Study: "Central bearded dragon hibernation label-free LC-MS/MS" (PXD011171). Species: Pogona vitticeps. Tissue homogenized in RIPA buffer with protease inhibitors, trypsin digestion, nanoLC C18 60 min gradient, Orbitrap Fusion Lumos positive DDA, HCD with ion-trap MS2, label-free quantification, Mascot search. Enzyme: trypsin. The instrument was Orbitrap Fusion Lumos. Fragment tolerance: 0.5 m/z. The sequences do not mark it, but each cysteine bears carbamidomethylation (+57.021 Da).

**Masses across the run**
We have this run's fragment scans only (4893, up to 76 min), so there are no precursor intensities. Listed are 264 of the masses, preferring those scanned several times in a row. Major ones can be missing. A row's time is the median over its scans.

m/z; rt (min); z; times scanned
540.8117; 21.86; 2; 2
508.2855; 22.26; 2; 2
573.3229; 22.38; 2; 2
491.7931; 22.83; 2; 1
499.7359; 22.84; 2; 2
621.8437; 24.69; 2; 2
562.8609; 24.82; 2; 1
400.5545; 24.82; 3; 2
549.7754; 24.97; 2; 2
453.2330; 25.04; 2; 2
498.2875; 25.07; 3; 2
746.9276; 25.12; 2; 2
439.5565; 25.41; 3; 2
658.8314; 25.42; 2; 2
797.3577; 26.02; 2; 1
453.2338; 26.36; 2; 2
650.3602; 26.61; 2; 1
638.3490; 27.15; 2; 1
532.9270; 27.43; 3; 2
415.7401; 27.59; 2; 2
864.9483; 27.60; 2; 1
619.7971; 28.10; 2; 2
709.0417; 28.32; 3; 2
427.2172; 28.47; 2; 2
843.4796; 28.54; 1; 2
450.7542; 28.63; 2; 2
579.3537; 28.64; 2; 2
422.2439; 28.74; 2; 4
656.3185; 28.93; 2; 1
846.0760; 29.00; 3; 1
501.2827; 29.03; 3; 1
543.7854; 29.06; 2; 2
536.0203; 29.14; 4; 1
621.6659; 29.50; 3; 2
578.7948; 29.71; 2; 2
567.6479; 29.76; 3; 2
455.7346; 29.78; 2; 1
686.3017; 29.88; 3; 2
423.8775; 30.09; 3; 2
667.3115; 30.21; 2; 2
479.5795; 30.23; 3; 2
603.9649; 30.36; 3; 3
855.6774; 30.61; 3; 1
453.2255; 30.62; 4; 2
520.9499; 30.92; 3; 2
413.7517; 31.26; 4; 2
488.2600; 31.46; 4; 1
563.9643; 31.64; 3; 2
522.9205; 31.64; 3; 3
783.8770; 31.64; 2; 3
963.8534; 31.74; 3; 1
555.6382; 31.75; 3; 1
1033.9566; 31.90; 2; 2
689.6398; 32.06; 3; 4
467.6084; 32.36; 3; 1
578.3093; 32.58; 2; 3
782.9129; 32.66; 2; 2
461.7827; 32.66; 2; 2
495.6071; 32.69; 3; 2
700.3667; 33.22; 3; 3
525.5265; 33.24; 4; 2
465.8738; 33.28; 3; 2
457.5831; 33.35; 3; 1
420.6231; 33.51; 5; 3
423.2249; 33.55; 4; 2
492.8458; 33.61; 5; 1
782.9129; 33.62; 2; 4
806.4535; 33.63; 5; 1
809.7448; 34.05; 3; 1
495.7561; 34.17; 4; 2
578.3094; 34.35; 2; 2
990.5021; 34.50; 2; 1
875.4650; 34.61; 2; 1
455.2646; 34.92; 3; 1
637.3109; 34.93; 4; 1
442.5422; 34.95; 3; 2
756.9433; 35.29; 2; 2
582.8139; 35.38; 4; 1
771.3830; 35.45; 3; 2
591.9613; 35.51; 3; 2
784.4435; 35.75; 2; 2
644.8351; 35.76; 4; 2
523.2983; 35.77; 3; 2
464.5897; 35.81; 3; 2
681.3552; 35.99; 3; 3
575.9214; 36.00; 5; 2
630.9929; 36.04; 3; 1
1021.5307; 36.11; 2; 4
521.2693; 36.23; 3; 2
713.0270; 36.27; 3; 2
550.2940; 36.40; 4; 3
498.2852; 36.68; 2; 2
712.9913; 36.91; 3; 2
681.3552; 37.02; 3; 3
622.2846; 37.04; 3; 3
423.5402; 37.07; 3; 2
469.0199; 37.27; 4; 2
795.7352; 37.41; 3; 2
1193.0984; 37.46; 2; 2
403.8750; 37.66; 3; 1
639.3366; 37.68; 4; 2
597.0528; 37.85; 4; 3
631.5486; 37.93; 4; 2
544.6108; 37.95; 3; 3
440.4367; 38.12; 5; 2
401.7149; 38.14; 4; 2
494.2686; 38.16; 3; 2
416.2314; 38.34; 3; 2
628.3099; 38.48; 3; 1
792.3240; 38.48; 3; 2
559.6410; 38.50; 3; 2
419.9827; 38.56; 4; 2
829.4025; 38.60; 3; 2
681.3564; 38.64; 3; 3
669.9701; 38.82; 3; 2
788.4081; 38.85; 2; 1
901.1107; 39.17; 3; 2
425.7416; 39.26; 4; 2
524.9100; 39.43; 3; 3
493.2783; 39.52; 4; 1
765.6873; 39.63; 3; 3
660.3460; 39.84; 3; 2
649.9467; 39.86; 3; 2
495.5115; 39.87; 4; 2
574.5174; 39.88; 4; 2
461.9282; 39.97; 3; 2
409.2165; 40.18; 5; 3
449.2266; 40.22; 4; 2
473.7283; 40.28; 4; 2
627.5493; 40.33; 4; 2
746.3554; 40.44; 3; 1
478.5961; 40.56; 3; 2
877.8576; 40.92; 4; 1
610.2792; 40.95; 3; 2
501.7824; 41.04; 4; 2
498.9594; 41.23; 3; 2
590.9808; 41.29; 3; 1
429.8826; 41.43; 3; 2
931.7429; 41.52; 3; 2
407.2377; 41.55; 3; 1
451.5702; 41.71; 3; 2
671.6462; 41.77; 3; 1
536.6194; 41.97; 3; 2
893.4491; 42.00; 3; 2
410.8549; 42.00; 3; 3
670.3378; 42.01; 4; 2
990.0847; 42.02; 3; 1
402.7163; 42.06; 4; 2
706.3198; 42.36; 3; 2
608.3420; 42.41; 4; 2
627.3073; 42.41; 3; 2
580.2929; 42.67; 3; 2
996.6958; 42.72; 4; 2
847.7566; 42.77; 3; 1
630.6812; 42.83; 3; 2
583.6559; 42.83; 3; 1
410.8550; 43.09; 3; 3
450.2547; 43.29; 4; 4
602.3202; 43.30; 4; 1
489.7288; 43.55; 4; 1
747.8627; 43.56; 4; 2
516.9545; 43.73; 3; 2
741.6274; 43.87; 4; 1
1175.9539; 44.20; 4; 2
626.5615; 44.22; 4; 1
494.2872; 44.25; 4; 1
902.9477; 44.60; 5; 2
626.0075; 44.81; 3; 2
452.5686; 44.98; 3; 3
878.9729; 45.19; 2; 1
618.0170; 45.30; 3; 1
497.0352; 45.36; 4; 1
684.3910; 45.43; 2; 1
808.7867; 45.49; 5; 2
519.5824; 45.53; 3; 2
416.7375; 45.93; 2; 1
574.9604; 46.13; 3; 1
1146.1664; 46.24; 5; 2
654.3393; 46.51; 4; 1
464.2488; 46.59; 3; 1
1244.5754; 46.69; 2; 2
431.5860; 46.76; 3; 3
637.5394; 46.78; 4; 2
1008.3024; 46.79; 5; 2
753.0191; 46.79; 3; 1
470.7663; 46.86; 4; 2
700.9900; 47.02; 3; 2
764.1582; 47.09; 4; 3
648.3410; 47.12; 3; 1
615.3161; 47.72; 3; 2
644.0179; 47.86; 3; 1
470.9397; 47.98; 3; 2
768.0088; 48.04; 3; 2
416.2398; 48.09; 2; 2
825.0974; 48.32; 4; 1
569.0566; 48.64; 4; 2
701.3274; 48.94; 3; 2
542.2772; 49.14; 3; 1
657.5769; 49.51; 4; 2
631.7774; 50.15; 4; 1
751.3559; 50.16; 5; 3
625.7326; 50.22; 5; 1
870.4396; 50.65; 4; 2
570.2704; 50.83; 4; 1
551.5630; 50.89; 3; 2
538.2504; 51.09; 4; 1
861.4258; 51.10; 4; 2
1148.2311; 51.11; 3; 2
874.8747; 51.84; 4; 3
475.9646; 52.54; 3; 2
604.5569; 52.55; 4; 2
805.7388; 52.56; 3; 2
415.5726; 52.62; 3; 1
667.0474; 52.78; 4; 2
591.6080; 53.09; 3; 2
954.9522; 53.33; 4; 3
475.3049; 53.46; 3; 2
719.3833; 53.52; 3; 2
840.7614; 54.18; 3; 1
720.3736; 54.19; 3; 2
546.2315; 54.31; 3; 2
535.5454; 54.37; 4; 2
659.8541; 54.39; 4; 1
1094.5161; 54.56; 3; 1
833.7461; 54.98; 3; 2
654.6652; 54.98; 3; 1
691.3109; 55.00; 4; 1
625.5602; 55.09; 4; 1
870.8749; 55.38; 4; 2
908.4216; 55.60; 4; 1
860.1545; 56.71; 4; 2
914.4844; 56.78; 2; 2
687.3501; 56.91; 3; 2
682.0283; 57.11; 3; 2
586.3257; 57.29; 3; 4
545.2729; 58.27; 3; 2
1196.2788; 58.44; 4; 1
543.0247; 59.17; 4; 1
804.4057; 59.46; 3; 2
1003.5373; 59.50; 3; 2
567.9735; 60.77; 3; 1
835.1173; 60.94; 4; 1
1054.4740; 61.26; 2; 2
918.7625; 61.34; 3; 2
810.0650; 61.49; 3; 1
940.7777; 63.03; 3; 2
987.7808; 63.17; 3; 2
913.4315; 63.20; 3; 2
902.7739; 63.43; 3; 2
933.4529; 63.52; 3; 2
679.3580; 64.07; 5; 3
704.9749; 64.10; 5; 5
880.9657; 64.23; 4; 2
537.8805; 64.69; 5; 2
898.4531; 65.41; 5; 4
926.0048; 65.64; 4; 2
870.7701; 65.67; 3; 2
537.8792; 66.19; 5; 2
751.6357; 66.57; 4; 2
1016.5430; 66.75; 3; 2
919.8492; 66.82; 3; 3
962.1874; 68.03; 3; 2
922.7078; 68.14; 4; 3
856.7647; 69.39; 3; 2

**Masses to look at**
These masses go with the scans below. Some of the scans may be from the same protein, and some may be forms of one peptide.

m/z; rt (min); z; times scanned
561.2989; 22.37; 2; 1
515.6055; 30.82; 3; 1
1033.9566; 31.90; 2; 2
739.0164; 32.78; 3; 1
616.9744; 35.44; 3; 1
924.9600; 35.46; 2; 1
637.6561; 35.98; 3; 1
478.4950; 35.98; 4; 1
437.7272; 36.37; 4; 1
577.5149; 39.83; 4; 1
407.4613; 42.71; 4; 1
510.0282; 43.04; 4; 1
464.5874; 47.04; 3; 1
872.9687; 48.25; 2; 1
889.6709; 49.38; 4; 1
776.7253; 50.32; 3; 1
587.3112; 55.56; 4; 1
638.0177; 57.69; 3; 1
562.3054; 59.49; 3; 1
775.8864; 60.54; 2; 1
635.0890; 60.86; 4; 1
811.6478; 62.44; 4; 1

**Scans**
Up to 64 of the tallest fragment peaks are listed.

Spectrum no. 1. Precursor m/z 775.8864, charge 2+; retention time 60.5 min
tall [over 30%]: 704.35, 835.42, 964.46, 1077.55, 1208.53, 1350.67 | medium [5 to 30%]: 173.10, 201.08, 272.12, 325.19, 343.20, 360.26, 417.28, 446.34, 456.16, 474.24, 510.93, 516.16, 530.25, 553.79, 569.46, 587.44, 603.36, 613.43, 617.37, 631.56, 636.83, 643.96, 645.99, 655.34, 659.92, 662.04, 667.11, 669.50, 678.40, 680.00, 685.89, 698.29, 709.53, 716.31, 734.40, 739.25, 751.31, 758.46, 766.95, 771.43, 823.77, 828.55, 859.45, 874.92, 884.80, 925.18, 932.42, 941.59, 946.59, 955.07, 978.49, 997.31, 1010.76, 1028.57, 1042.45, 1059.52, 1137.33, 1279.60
Candidate: SIAAMLEMSSIGGGAR
Estimated confidence: secure, 99%
From: Caskin-1 isoform X1 (CASKIN1, A0ABM5EZ74)
Fragment ions:
| m/z | ion |
|---|---|
| 173.10 | a2 |
| 201.08 | b2 |
| 272.12 | b3 |
| 325.19 | b4-H2O |
| 343.20 | b4 |
| 360.26 | y4 |
| 417.28 | y5 |
| 446.34 | a5 |
| 456.16 | b5-H2O |
| 474.24 | b5 |
| 530.25 | y6 |
| 587.44 | b6 |
| 617.37 | y7 |
| 698.29 | b7-H2O |
| 704.35 | y8 |
| 716.31 | b7 |
| 766.95 | p-H2O^2 |
| 835.42 | y9 |
| 946.59 | y10-H2O |
| 964.46 | y10 |
| 1059.52 | y11-H2O |
| 1077.55 | y11 |
| 1208.53 | y12 |
| 1279.60 | y13 |
| 1350.67 | y14 |

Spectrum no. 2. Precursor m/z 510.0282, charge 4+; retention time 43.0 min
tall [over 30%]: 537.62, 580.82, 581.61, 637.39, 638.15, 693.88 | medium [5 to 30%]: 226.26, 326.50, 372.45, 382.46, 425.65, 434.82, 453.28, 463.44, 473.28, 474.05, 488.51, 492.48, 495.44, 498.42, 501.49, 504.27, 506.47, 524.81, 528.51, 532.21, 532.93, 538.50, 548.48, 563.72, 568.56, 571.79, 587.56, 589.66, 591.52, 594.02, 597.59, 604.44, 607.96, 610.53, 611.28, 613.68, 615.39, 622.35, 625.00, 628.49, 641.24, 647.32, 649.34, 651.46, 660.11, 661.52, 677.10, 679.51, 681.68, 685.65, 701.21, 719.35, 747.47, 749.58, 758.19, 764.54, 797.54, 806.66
Candidate: VKPTPQLLSQSDRPMSPR
Estimated confidence: secure, 99%
From: Caskin-1 isoform X1 (CASKIN1, A0ABM5EZ74)
Fragment ions:
| m/z | ion |
|---|---|
| 326.50 | b6^2 |
| 372.45 | y6^2 |
| 473.28 | y4-NH3 or y8^2 |
| 537.62 | y9^2 |
| 571.79 | y15^3 or y10-H2O^2 |
| 580.82 | y10^2 |
| 637.39 | y11^2 |
| 651.46 | b6 |
| 693.88 | y12^2 |
| 747.47 | b7-NH3 |
| 758.19 | y13^2 |
| 764.54 | b7 |
| 806.66 | y14^2 |

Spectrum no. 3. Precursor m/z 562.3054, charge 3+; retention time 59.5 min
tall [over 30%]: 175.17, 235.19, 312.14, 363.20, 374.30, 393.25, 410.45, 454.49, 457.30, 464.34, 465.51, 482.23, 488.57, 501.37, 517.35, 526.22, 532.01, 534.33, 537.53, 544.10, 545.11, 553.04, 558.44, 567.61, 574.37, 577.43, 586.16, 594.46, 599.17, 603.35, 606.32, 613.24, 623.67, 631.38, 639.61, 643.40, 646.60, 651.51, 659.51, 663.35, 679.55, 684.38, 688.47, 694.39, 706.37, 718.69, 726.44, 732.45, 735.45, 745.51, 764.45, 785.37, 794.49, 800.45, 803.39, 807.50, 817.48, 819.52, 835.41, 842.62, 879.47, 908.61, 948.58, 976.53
Candidate: AANNGALPPDLSYIIR
Estimated confidence: probable, 90%
From: Cytochrome c1, heme protein, mitochondrial (CYC1, A0ABM5GD50)
Fragment ions:
| m/z | ion |
|---|---|
| 175.17 | y1 |
| 537.53 | y9^2 |
| 651.51 | y5 |
| 764.45 | y6 |
| 807.50 | y15^2 |
| 879.47 | y7 |
| 976.53 | y8 |

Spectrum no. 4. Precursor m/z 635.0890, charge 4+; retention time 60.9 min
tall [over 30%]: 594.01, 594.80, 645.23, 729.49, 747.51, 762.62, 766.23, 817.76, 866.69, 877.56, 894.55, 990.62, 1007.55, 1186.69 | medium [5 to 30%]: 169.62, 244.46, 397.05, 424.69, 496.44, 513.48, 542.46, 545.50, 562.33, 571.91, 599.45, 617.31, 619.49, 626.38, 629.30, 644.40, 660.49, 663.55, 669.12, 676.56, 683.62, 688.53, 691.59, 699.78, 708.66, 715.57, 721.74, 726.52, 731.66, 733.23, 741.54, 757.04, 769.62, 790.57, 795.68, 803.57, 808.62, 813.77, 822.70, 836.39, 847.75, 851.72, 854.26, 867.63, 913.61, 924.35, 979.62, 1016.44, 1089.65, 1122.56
Candidate: GARLDFSFLDQTPVLDSSALKTR
Estimated confidence: secure, 99%
From: Uncharacterized protein KIAA1671 homolog isoform X1 (KIAA1671, A0ABM5F278)
Fragment ions:
| m/z | ion |
|---|---|
| 513.48 | b5 |
| 545.50 | y10^2 |
| 594.01 | y11^2 |
| 644.40 | y12^2 |
| 660.49 | b6 |
| 676.56 | b12^2 |
| 708.66 | y13^2 |
| 729.49 | b7-H2O |
| 747.51 | b7 |
| 762.62 | y7 |
| 766.23 | y14^2 |
| 877.56 | y8 |
| 894.55 | b8 |
| 979.62 | a9 |
| 990.62 | y9 |
| 1007.55 | b9 |
| 1089.65 | y10 |
| 1122.56 | b10 |
| 1186.69 | y11 |

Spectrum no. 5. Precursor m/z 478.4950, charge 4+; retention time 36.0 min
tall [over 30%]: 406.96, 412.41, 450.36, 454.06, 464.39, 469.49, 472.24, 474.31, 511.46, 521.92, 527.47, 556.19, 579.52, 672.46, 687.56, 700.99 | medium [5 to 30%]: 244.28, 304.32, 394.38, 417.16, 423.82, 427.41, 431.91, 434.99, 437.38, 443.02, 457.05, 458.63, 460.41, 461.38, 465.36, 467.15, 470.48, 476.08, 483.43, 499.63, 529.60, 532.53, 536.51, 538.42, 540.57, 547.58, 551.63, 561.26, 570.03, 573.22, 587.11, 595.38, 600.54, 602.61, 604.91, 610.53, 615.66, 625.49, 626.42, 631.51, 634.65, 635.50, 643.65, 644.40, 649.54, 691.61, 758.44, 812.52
Candidate: KILGVGGEDDDGEVHRSK
Estimated confidence: secure, 99%
From: Tumor protein p53-inducible protein 11 (TP53I11, A0A6J0U2G1)
Fragment ions:
| m/z | ion |
|---|---|
| 394.38 | b4-H2O |
| 406.96 | y7^2 |
| 412.41 | b4 |
| 464.39 | y8^2 |
| 474.31 | p-H2O^4 |
| 511.46 | b5 |
| 521.92 | y9^2 |
| 527.47 | y4 |
| 579.52 | y10^2 |
| 625.49 | b7 |
| 626.42 | y5 |
| 672.46 | y12^2 |
| 700.99 | y13^2 |
| 812.52 | y7 |

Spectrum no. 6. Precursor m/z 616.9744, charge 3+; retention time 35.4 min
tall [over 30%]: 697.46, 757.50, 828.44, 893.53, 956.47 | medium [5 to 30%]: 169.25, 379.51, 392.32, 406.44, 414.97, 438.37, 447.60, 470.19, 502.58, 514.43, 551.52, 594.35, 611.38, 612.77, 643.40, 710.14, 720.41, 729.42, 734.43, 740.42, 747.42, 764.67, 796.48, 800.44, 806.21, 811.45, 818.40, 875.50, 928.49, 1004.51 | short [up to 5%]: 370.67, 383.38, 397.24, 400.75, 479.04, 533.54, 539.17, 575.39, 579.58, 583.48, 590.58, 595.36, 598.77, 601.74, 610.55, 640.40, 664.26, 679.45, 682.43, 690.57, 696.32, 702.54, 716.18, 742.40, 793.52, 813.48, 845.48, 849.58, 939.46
Candidate: LREDENAQPVGTTYQK
Estimated confidence: secure, 99%
From: Drebrin isoform X1 (DBN1, A0ABM5FKS5)
Fragment ions:
| m/z | ion |
|---|---|
| 379.51 | b6^2 |
| 414.97 | b7^2 |
| 447.60 | y8^2 |
| 514.43 | b4 |
| 611.38 | p-H2O^3 |
| 640.40 | y5 |
| 643.40 | b5 |
| 679.45 | y6-H2O |
| 697.46 | y6 |
| 740.42 | b6-NH3 |
| 757.50 | b6 |
| 796.48 | y7 |
| 800.44 | a7 |
| 811.45 | b7-NH3 |
| 828.44 | b7 |
| 875.50 | y8-H2O |
| 893.53 | y8 |
| 928.49 | a8 |
| 956.47 | b8 |
| 1004.51 | y9-NH3 |

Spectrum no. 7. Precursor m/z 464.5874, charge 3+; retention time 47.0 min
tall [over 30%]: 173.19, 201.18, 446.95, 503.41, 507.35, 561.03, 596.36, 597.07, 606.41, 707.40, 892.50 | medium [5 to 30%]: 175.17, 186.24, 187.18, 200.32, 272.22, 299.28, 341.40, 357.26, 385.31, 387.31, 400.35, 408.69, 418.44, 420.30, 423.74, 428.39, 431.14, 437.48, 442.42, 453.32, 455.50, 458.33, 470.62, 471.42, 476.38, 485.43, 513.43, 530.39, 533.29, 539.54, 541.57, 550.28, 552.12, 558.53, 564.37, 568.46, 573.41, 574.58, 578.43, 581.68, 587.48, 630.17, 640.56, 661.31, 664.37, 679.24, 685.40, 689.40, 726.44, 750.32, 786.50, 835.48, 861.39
Candidate: SLADIGKTVSSASR
Estimated confidence: secure, 99%
From: Anion exchange protein (SLC4A4, A0ABM5GKK3)
Fragment ions:
| m/z | ion |
|---|---|
| 173.19 | a2 |
| 175.17 | y1 |
| 201.18 | b2 |
| 272.22 | b3 |
| 387.31 | b4 |
| 418.44 | y8^2 |
| 420.30 | y4 |
| 446.95 | y9^2 |
| 503.41 | y10^2 |
| 507.35 | y5 |
| 530.39 | b11^2 |
| 561.03 | y11^2 |
| 596.36 | y12^2 |
| 606.41 | y6 |
| 685.40 | b7 |
| 707.40 | y7 |
| 786.50 | b8 |
| 835.48 | y8 |
| 892.50 | y9 |

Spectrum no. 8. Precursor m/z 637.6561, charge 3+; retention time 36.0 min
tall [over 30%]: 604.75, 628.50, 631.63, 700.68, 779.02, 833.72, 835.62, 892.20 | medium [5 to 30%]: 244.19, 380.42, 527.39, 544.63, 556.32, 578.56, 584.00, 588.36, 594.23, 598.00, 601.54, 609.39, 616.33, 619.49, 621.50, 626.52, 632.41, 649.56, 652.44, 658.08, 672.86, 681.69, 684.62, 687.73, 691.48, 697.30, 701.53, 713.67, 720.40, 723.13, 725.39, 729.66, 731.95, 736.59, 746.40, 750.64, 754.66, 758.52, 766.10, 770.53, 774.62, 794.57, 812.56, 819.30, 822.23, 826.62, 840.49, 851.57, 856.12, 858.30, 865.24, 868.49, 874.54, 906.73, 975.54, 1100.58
The same neutral mass as scan 5, at another charge and at about the same time. Shared peaks include that scan's y4, y5, y7 and y13^2.
Candidate: KILGVGGEDDDGEVHRSK
Estimated confidence: secure, 99%
From: Tumor protein p53-inducible protein 11 (TP53I11, A0A6J0U2G1)
Fragment ions:
| m/z | ion |
|---|---|
| 527.39 | y4 |
| 609.39 | y5-NH3 |
| 626.52 | y5 |
| 631.63 | p-H2O^3 |
| 700.68 | y13^2 |
| 750.64 | y14^2 |
| 779.02 | y15^2 |
| 812.56 | y7 |
| 835.62 | y16^2 |
| 892.20 | y17^2 |

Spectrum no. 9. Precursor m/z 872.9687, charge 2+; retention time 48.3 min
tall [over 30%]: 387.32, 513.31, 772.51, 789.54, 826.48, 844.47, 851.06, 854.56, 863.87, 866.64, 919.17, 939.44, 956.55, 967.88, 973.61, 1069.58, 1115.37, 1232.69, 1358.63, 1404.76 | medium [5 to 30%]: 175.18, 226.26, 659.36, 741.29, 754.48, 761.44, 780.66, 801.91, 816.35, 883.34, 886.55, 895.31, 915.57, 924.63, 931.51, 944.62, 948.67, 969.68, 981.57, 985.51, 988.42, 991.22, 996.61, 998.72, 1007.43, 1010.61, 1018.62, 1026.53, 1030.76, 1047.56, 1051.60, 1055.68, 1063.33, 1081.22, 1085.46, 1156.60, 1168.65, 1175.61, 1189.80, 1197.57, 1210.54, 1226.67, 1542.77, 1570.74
Candidate: IARGDYIPTQQDVLR
Estimated confidence: secure, 99%
From: Guanine nucleotide-binding protein G(i) subunit alpha-2 (GNAI2, A0ABM5FKM5)
Fragment ions:
| m/z | ion |
|---|---|
| 175.18 | y1 |
| 387.32 | y3 |
| 513.31 | b5 |
| 659.36 | b6-NH3 |
| 761.44 | a7 |
| 789.54 | b7 |
| 863.87 | p-H2O^2 |
| 886.55 | b8 |
| 956.55 | y8 |
| 1051.60 | y9-H2O |
| 1069.58 | y9 |
| 1226.67 | b11-NH3 |
| 1232.69 | y10 |
| 1358.63 | b12 |
| 1404.76 | y12 |
| 1542.77 | y13-H2O or a14 |
| 1570.74 | b14 |

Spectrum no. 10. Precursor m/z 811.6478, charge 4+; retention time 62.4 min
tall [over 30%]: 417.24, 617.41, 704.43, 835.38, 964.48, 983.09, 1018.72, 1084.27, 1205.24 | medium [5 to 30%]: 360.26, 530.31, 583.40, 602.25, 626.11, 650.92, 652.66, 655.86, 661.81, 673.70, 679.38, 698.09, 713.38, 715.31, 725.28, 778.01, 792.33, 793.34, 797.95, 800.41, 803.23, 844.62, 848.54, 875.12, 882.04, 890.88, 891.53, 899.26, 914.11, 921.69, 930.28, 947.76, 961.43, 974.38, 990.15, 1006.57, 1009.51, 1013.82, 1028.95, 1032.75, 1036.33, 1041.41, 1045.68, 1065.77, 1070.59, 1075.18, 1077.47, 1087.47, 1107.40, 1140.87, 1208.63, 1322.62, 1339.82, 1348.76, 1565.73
Against scan 1, the neutral mass is about 1692.80 Da heavier. The peaks in common include scan 1's y5, y6, y7, y8, y9, y10, y11 and y12.
Candidate: RASDFGGTVDTGSAGSVKSIAAMLEMSSIGGGAR
Estimated confidence: secure, 99%
From: Caskin-1 isoform X1 (CASKIN1, A0ABM5EZ74)
Fragment ions:
| m/z | ion |
|---|---|
| 360.26 | y4 |
| 417.24 | y5 |
| 530.31 | y6 |
| 617.41 | y7 |
| 655.86 | b21^3 |
| 661.81 | b14^2 |
| 679.38 | b22^3 |
| 704.43 | y8 |
| 713.38 | y23^3 |
| 792.33 | b8 |
| 793.34 | b8 13C |
| 835.38 | y9 |
| 882.04 | b19-H2O^2 |
| 890.88 | b19^2 |
| 947.76 | b20^2 |
| 961.43 | y20^2 |
| 964.48 | y10 |
| 983.09 | b21^2 |
| 1006.57 | b10 |
| 1009.51 | b22-H2O^2 |
| 1018.72 | b22^2 |
| 1075.18 | b23-H2O^2 |
| 1077.47 | y11 |
| 1084.27 | b23^2 |
| 1107.40 | b11 |
| 1140.87 | b24^2 |
| 1205.24 | b25^2 |
| 1208.63 | y12 |
| 1322.62 | b14 |
| 1348.76 | b28-H2O^2 |
| 1565.73 | b17 |

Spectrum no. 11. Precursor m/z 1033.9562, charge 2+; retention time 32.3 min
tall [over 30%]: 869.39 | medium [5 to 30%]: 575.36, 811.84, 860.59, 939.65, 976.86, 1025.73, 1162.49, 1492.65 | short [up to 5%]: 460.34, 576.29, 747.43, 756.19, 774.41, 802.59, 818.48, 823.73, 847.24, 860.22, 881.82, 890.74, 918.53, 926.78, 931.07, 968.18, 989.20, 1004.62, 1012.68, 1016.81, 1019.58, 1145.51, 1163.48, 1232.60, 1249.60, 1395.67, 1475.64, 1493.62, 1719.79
Candidate: unknown

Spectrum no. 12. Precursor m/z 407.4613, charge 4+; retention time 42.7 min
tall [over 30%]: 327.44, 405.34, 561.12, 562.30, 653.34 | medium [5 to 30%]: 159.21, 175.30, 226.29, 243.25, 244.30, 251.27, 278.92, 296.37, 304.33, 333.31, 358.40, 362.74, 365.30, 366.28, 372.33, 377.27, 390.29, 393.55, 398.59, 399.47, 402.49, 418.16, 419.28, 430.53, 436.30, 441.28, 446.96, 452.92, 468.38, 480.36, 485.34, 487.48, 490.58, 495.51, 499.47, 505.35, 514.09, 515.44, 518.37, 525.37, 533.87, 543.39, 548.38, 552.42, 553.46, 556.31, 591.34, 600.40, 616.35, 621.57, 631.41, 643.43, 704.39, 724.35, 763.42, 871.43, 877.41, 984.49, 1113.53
Candidate: SAINKEIFAPHDER
Estimated confidence: secure, 99%
From: Syntaxin-binding protein 6 (STXBP6, A0A6J0TFX0)
Fragment ions:
| m/z | ion |
|---|---|
| 159.21 | b2 |
| 175.30 | y1 |
| 244.30 | a3 |
| 278.92 | y4^2 |
| 304.33 | y2 |
| 327.44 | y5^2 |
| 362.74 | y6^2 |
| 419.28 | y3 |
| 436.30 | y7^2 |
| 490.58 | y12^3 |
| 514.09 | y13^3 |
| 548.38 | y9-H2O^2 |
| 556.31 | y4 |
| 621.57 | y10^2 |
| 643.43 | b6 |
| 653.34 | y5 |
| 724.35 | y6 |
| 871.43 | y7 |
| 984.49 | y8 |
| 1113.53 | y9 |

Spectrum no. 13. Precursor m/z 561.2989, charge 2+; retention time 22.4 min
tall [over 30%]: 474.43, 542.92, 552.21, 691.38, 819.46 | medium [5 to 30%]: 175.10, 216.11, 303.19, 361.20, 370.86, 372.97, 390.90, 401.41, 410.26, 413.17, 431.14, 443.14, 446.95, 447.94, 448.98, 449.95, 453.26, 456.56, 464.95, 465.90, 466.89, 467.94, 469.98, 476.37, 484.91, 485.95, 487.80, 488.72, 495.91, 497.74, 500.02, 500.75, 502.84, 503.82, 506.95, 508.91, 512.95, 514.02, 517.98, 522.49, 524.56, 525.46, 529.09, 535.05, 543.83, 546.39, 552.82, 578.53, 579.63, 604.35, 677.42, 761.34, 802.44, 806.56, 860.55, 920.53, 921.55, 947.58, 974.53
Candidate: SSKQSKDVSR
Estimated confidence: secure, 99%
From: Clathrin light chain (CLTB, A0A6J0TED3)
Fragment ions:
| m/z | ion |
|---|---|
| 303.19 | b3 |
| 361.20 | y3 |
| 410.26 | y7^2 |
| 413.17 | b4-H2O |
| 431.14 | b4 |
| 474.43 | y8^2 or b9^2 |
| 476.37 | y4 |
| 517.98 | y9^2 |
| 552.21 | p-H2O^2 |
| 604.35 | y5 |
| 691.38 | y6 |
| 761.34 | b7 |
| 802.44 | y7-NH3 |
| 819.46 | y7 |
| 860.55 | b8 |
| 947.58 | y8 |

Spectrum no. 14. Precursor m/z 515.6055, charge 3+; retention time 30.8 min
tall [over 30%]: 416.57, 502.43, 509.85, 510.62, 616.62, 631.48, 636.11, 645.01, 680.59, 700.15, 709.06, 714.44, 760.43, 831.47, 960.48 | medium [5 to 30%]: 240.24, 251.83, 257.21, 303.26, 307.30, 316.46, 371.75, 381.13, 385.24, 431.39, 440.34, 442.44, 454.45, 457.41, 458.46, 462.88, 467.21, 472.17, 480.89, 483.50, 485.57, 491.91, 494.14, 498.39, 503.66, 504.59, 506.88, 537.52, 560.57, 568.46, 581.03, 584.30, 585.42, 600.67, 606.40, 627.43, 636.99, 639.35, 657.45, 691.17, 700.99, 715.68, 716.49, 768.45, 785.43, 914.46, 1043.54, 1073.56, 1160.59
Candidate: KQQSLEAEEAKQR
Estimated confidence: secure, 99%
From: Drebrin isoform X1 (DBN1, A0ABM5FKS5)
Fragment ions:
| m/z | ion |
|---|---|
| 251.83 | y4^2 |
| 257.21 | b2 |
| 303.26 | y2 |
| 316.46 | y5^2 |
| 385.24 | b3 |
| 416.57 | y7^2 |
| 431.39 | y3 |
| 480.89 | y8^2 |
| 502.43 | y4 |
| 509.85 | p-H2O^3 |
| 537.52 | y9^2 |
| 581.03 | y10^2 |
| 585.42 | b5 |
| 631.48 | y5 |
| 645.01 | y11^2 |
| 709.06 | y12^2 |
| 714.44 | b6 |
| 760.43 | y6 |
| 785.43 | b7 |
| 831.47 | y7 |
| 914.46 | b8 |
| 960.48 | y8 |
| 1043.54 | b9 |
| 1073.56 | y9 |
| 1160.59 | y10 |

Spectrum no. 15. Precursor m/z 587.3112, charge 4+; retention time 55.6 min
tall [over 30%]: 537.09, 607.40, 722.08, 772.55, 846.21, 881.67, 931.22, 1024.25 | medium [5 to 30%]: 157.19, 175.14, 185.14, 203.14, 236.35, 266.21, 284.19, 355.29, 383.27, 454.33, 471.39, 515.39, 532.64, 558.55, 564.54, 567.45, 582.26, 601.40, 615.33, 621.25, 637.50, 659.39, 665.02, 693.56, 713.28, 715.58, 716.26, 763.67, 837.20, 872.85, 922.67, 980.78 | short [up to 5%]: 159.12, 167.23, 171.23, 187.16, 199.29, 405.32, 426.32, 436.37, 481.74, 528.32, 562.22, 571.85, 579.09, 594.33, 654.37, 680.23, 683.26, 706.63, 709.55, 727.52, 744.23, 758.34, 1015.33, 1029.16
Candidate: TTPSVVAFTNDGERLVGMPAKR
Estimated confidence: secure, 99%
From: Stress-70 protein, mitochondrial (HSPA9, A0A6J0TP95)
Fragment ions:
| m/z | ion |
|---|---|
| 157.19 | y1-H2O |
| 175.14 | y1 |
| 185.14 | b2-H2O |
| 203.14 | b2 |
| 236.35 | y4^2 |
| 436.37 | y8^2 |
| 454.33 | y4-NH3 |
| 471.39 | y4 |
| 564.54 | y15^3 |
| 607.40 | y11^2 |
| 659.39 | y6 |
| 665.02 | y12^2 |
| 715.58 | y20^3 |
| 722.08 | y13^2 |
| 758.34 | y7 |
| 763.67 | y14-H2O^2 |
| 772.55 | y14^2 |
| 837.20 | y15-H2O^2 |
| 846.21 | y15^2 |
| 881.67 | y16^2 |
| 931.22 | y17^2 |
| 980.78 | y18^2 |
| 1024.25 | y19^2 |

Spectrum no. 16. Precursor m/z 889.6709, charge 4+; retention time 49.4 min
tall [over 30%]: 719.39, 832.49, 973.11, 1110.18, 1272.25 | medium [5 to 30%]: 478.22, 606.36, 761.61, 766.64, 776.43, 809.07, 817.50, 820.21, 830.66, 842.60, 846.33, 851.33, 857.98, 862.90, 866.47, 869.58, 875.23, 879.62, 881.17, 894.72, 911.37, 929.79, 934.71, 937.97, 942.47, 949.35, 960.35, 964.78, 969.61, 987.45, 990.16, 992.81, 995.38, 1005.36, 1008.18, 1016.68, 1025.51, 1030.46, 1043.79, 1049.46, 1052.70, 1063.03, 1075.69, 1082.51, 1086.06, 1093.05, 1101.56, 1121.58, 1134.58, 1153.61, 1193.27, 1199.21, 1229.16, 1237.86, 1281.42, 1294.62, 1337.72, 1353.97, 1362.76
Candidate: KREDAITQQNTMQNESASADPSASYILQDTSR
Estimated confidence: probable, 90%
From: PRKC apoptosis WT1 regulator protein (PAWR, A0ABM5GFK4)
Fragment ions:
| m/z | ion |
|---|---|
| 478.22 | y4 |
| 606.36 | y5 |
| 719.39 | y6 |
| 832.49 | y7 |
| 894.72 | b15^2 |
| 937.97 | b16^2 |
| 942.47 | b8 |
| 949.35 | y18^2 |
| 973.11 | b17^2 |
| 995.38 | y8 |
| 1052.70 | b19^2 or b9-H2O |
| 1082.51 | y9 |
| 1110.18 | b20^2 |
| 1153.61 | y10 |
| 1237.86 | b23^2 |
| 1272.25 | b24-H2O^2 |
| 1281.42 | b24^2 |
| 1337.72 | y12 |
| 1362.76 | b25^2 or y25-H2O^2 |

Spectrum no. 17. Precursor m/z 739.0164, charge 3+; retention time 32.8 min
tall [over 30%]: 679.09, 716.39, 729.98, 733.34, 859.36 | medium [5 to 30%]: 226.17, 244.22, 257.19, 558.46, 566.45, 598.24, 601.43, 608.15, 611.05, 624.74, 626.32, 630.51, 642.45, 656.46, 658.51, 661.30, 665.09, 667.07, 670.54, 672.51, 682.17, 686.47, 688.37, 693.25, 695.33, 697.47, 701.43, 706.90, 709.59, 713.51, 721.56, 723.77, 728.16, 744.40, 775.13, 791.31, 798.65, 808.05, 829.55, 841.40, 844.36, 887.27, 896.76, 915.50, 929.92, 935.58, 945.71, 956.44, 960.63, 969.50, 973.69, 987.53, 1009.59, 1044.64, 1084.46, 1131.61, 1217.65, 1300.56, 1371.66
Candidate: NRSAEEGDPQSEAKDAQVQR
Estimated confidence: secure, 99%
From: 182 kDa tankyrase-1-binding protein isoform X1 (TNKS1BP1, A0ABM5F7Y4)
Fragment ions:
| m/z | ion |
|---|---|
| 566.45 | y10^2 |
| 601.43 | y5 |
| 630.51 | y11^2 |
| 679.09 | y12^2 |
| 686.47 | b13^2 |
| 716.39 | y6 |
| 733.34 | p-H2O^3 |
| 744.40 | b7 |
| 808.05 | b15^2 |
| 829.55 | y15^2 |
| 841.40 | b8-H2O |
| 844.36 | y7 |
| 859.36 | b8 |
| 915.50 | y8 |
| 929.92 | y17^2 |
| 956.44 | b9 |
| 1044.64 | y9 |
| 1084.46 | b10 |
| 1131.61 | y10 |
| 1300.56 | b12 |
| 1371.66 | b13 |

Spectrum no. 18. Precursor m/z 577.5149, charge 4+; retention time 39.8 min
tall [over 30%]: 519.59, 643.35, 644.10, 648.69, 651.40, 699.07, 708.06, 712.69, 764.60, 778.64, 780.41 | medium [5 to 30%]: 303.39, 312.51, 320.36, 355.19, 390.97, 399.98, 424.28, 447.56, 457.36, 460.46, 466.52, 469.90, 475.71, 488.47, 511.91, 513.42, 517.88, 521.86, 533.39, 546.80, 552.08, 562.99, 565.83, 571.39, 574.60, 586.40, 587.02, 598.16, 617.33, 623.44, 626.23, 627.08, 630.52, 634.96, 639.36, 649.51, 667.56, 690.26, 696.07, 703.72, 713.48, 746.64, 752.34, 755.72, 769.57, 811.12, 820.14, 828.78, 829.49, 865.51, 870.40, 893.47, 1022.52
Candidate: YRPAYELENEEDERNSRH
Estimated confidence: secure, 99%
From: FAD synthase (FLAD1, A0A6J0U4C3)
Fragment ions:
| m/z | ion |
|---|---|
| 320.36 | b2 |
| 390.97 | b6^2 |
| 399.98 | y6^2 |
| 447.56 | b7^2 |
| 457.36 | y7^2 |
| 488.47 | b4 |
| 511.91 | b8^2 |
| 513.42 | y4 |
| 521.86 | y8^2 |
| 586.40 | y9^2 |
| 643.35 | y10^2 |
| 651.40 | b5 |
| 708.06 | y11^2 |
| 755.72 | b12^2 or y12-H2O^2 |
| 764.60 | y12^2 |
| 780.41 | b6 |
| 820.14 | b13^2 or y13-H2O^2 |
| 828.78 | y13^2 |
| 865.51 | a7 |
| 893.47 | b7 |
| 1022.52 | b8 |

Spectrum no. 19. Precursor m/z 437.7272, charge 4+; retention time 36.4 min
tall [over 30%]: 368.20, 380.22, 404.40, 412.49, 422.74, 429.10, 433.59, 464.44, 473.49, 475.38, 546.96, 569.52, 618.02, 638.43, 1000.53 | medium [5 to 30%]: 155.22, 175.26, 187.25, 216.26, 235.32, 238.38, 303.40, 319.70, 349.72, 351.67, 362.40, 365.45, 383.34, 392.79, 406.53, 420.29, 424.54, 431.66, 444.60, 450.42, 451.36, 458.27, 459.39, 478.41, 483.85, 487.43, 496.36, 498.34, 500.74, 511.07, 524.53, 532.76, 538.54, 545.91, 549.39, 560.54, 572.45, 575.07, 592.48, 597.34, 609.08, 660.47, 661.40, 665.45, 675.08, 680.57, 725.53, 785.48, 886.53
Candidate: QAVTNPHNTFYATKR
Estimated confidence: secure, 99%
From: Stress-70 protein, mitochondrial (HSPA9, A0A6J0TP95)
Fragment ions:
| m/z | ion |
|---|---|
| 175.26 | y1 |
| 238.38 | y4^2 |
| 303.40 | y2 |
| 319.70 | y5^2 |
| 380.22 | y9^3 |
| 404.40 | y3 |
| 412.49 | y10^3 |
| 422.74 | b8-H2O^2 |
| 433.59 | p-H2O^4 |
| 473.49 | b9-H2O^2 |
| 475.38 | y4 |
| 500.74 | y8^2 |
| 546.96 | b10-H2O^2 |
| 569.52 | y9^2 |
| 618.02 | y10^2 |
| 638.43 | y5 |
| 675.08 | y11^2 |
| 725.53 | y12^2 |
| 785.48 | y6 |
| 886.53 | y7 |
| 1000.53 | y8 |

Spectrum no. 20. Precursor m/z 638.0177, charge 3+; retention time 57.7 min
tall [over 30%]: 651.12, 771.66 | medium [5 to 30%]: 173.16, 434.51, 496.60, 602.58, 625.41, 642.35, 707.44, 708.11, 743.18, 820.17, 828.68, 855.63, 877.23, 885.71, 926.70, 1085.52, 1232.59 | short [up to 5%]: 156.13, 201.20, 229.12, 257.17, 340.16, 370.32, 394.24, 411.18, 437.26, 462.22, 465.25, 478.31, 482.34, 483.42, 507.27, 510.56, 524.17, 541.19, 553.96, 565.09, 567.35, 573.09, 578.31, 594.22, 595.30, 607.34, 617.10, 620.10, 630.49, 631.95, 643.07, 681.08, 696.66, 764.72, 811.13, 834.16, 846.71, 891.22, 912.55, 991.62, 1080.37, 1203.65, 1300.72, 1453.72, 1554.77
Compared with scan 3, this peptide measures about 227.14 Da heavier. Moved by the same mass, divided by the ion's charge: that scan's y6 to 991.62 (y8 here), y8 to 1203.65 (y10 here), y9^2 to 651.12 (y11^2 here).
Candidate: AANNGALPPDLSYIIRAR
Estimated confidence: secure, 99%
From: Cytochrome c1, heme protein, mitochondrial (CYC1, A0ABM5GD50)
Fragment ions:
| m/z | ion |
|---|---|
| 257.17 | b3 |
| 411.18 | b5-NH3 |
| 496.60 | y8^2 |
| 553.96 | y9^2 |
| 595.30 | b7-NH3 |
| 602.58 | y10^2 |
| 651.12 | y11^2 |
| 707.44 | y12^2 |
| 743.18 | y13^2 |
| 771.66 | y14^2 |
| 828.68 | y15^2 |
| 834.16 | b16^2 |
| 885.71 | y16^2 |
| 991.62 | y8 |
| 1203.65 | y10 |
| 1300.72 | y11 |

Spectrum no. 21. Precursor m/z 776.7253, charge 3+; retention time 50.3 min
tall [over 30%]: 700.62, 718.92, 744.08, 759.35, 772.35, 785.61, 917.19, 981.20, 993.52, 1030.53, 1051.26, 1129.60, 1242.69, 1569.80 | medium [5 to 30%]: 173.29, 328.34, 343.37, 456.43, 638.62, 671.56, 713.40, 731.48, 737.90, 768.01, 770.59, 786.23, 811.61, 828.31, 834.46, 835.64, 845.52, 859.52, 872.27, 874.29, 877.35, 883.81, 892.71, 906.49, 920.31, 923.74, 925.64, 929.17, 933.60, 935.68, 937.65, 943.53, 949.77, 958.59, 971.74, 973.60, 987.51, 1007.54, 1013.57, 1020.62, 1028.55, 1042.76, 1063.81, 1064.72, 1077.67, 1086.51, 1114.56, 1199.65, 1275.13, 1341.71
Candidate: VKDSDDVPMVLVGNKCDLPAR
Estimated confidence: secure, 99%
From: small monomeric GTPase (HRAS, A0A6J0SYC2)
Fragment ions:
| m/z | ion |
|---|---|
| 456.43 | y4 |
| 671.56 | y12^2 |
| 713.40 | y6-H2O |
| 718.92 | b20^3 |
| 731.48 | y6 |
| 744.08 | y20^3 |
| 759.35 | b7 |
| 785.61 | y14^2 |
| 859.52 | y7 |
| 892.71 | y16^2 |
| 973.60 | y8 |
| 987.51 | b9 |
| 993.52 | y18^2 or b18^2 |
| 1013.57 | y9-NH3 |
| 1030.53 | y9 |
| 1051.26 | y19^2 |
| 1077.67 | b20^2 |
| 1086.51 | b10 |
| 1129.60 | y10 |
| 1199.65 | b11 |
| 1242.69 | y11 |
| 1341.71 | y12 |
| 1569.80 | y14 |

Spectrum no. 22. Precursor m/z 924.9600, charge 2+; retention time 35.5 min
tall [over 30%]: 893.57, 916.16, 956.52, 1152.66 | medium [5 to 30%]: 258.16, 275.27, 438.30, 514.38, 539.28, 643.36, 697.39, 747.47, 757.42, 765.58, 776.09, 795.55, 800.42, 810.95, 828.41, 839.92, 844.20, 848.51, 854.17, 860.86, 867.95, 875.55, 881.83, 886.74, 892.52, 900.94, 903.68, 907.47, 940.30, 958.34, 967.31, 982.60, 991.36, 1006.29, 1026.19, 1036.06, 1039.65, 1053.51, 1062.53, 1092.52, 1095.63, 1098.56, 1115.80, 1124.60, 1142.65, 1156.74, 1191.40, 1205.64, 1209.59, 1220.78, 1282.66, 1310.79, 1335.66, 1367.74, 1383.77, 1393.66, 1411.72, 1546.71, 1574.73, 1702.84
Same neutral mass as scan 6, in a different charge state and at about the same time. The peaks in common include that scan's b4, b5, b6, b7, b8, y6 and y8.
Candidate: LREDENAQPVGTTYQK
Estimated confidence: secure, 99%
From: Drebrin isoform X1 (DBN1, A0ABM5FKS5)
Fragment ions:
| m/z | ion |
|---|---|
| 258.16 | y2-NH3 |
| 275.27 | y2 |
| 438.30 | y3 |
| 514.38 | b4 |
| 539.28 | y4 |
| 643.36 | b5 |
| 697.39 | y6 |
| 757.42 | b6 |
| 800.42 | a7 |
| 828.41 | b7 |
| 875.55 | y8-H2O |
| 893.57 | y8 |
| 916.16 | p-H2O^2 |
| 956.52 | b8 |
| 1053.51 | b9 |
| 1092.52 | y10 |
| 1124.60 | a10 |
| 1152.66 | b10 |
| 1209.59 | b11 |
| 1282.66 | a12 |
| 1310.79 | b12 |
| 1335.66 | y12 |
| 1383.77 | a13 |
| 1393.66 | b13-H2O |
| 1411.72 | b13 |
| 1574.73 | b14 |
| 1702.84 | b15 |

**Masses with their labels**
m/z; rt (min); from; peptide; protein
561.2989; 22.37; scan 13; SSKQSKDVSR; CLTB
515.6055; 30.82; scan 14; KQQSLEAEEAKQR; DBN1
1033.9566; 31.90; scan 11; unlabelled; -
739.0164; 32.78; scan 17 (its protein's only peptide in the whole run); NRSAEEGDPQSEAKDAQVQR; TNKS1BP1 (rests on one peptide)
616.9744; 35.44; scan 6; LREDENAQPVGTTYQK; DBN1
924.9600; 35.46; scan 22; LREDENAQPVGTTYQK; DBN1
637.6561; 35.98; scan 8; KILGVGGEDDDGEVHRSK; TP53I11
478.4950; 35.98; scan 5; KILGVGGEDDDGEVHRSK; TP53I11
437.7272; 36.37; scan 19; QAVTNPHNTFYATKR; HSPA9
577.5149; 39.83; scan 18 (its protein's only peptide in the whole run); YRPAYELENEEDERNSRH; FLAD1 (rests on one peptide)
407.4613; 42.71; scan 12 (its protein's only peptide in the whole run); SAINKEIFAPHDER; STXBP6 (rests on one peptide)
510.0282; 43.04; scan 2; VKPTPQLLSQSDRPMSPR; CASKIN1
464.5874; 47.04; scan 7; SLADIGKTVSSASR; SLC4A4
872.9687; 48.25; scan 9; IARGDYIPTQQDVLR; GNAI2
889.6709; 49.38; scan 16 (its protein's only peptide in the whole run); KREDAITQQNTMQNESASADPSASYILQDTSR; PAWR (rests on one peptide)
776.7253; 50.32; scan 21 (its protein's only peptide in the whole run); VKDSDDVPMVLVGNKCDLPAR; HRAS (rests on one peptide)
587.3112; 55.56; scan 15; TTPSVVAFTNDGERLVGMPAKR; HSPA9
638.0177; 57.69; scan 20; AANNGALPPDLSYIIRAR; CYC1
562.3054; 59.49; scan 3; AANNGALPPDLSYIIR; CYC1
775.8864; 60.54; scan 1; SIAAMLEMSSIGGGAR; CASKIN1
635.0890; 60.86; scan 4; GARLDFSFLDQTPVLDSSALKTR; Uncharacterized protein KIAA1671 homolog isoform X1 (A0ABM5F278)
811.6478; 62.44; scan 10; RASDFGGTVDTGSAGSVKSIAAMLEMSSIGGGAR; CASKIN1

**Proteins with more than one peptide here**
- Scans 1, 2 and 10: 3 peptides of Caskin-1 isoform X1 (CASKIN1, A0ABM5EZ74). These scans cover residues 912-929 and 1095-1128 of its 1568 residues.
- Scans 3 and 20: 2 peptides of Cytochrome c1, heme protein, mitochondrial (CYC1, A0ABM5GD50). These scans cover residues 173-190 of its 312 residues.
- Scans 6, 14 and 22: 2 peptides of Drebrin isoform X1 (DBN1, A0ABM5FKS5). These scans cover residues 150-165 and 238-250 of its 718 residues.
- Scans 15 and 19: 2 peptides of Stress-70 protein, mitochondrial (HSPA9, A0A6J0TP95). These scans cover residues 80-116 of its 670 residues.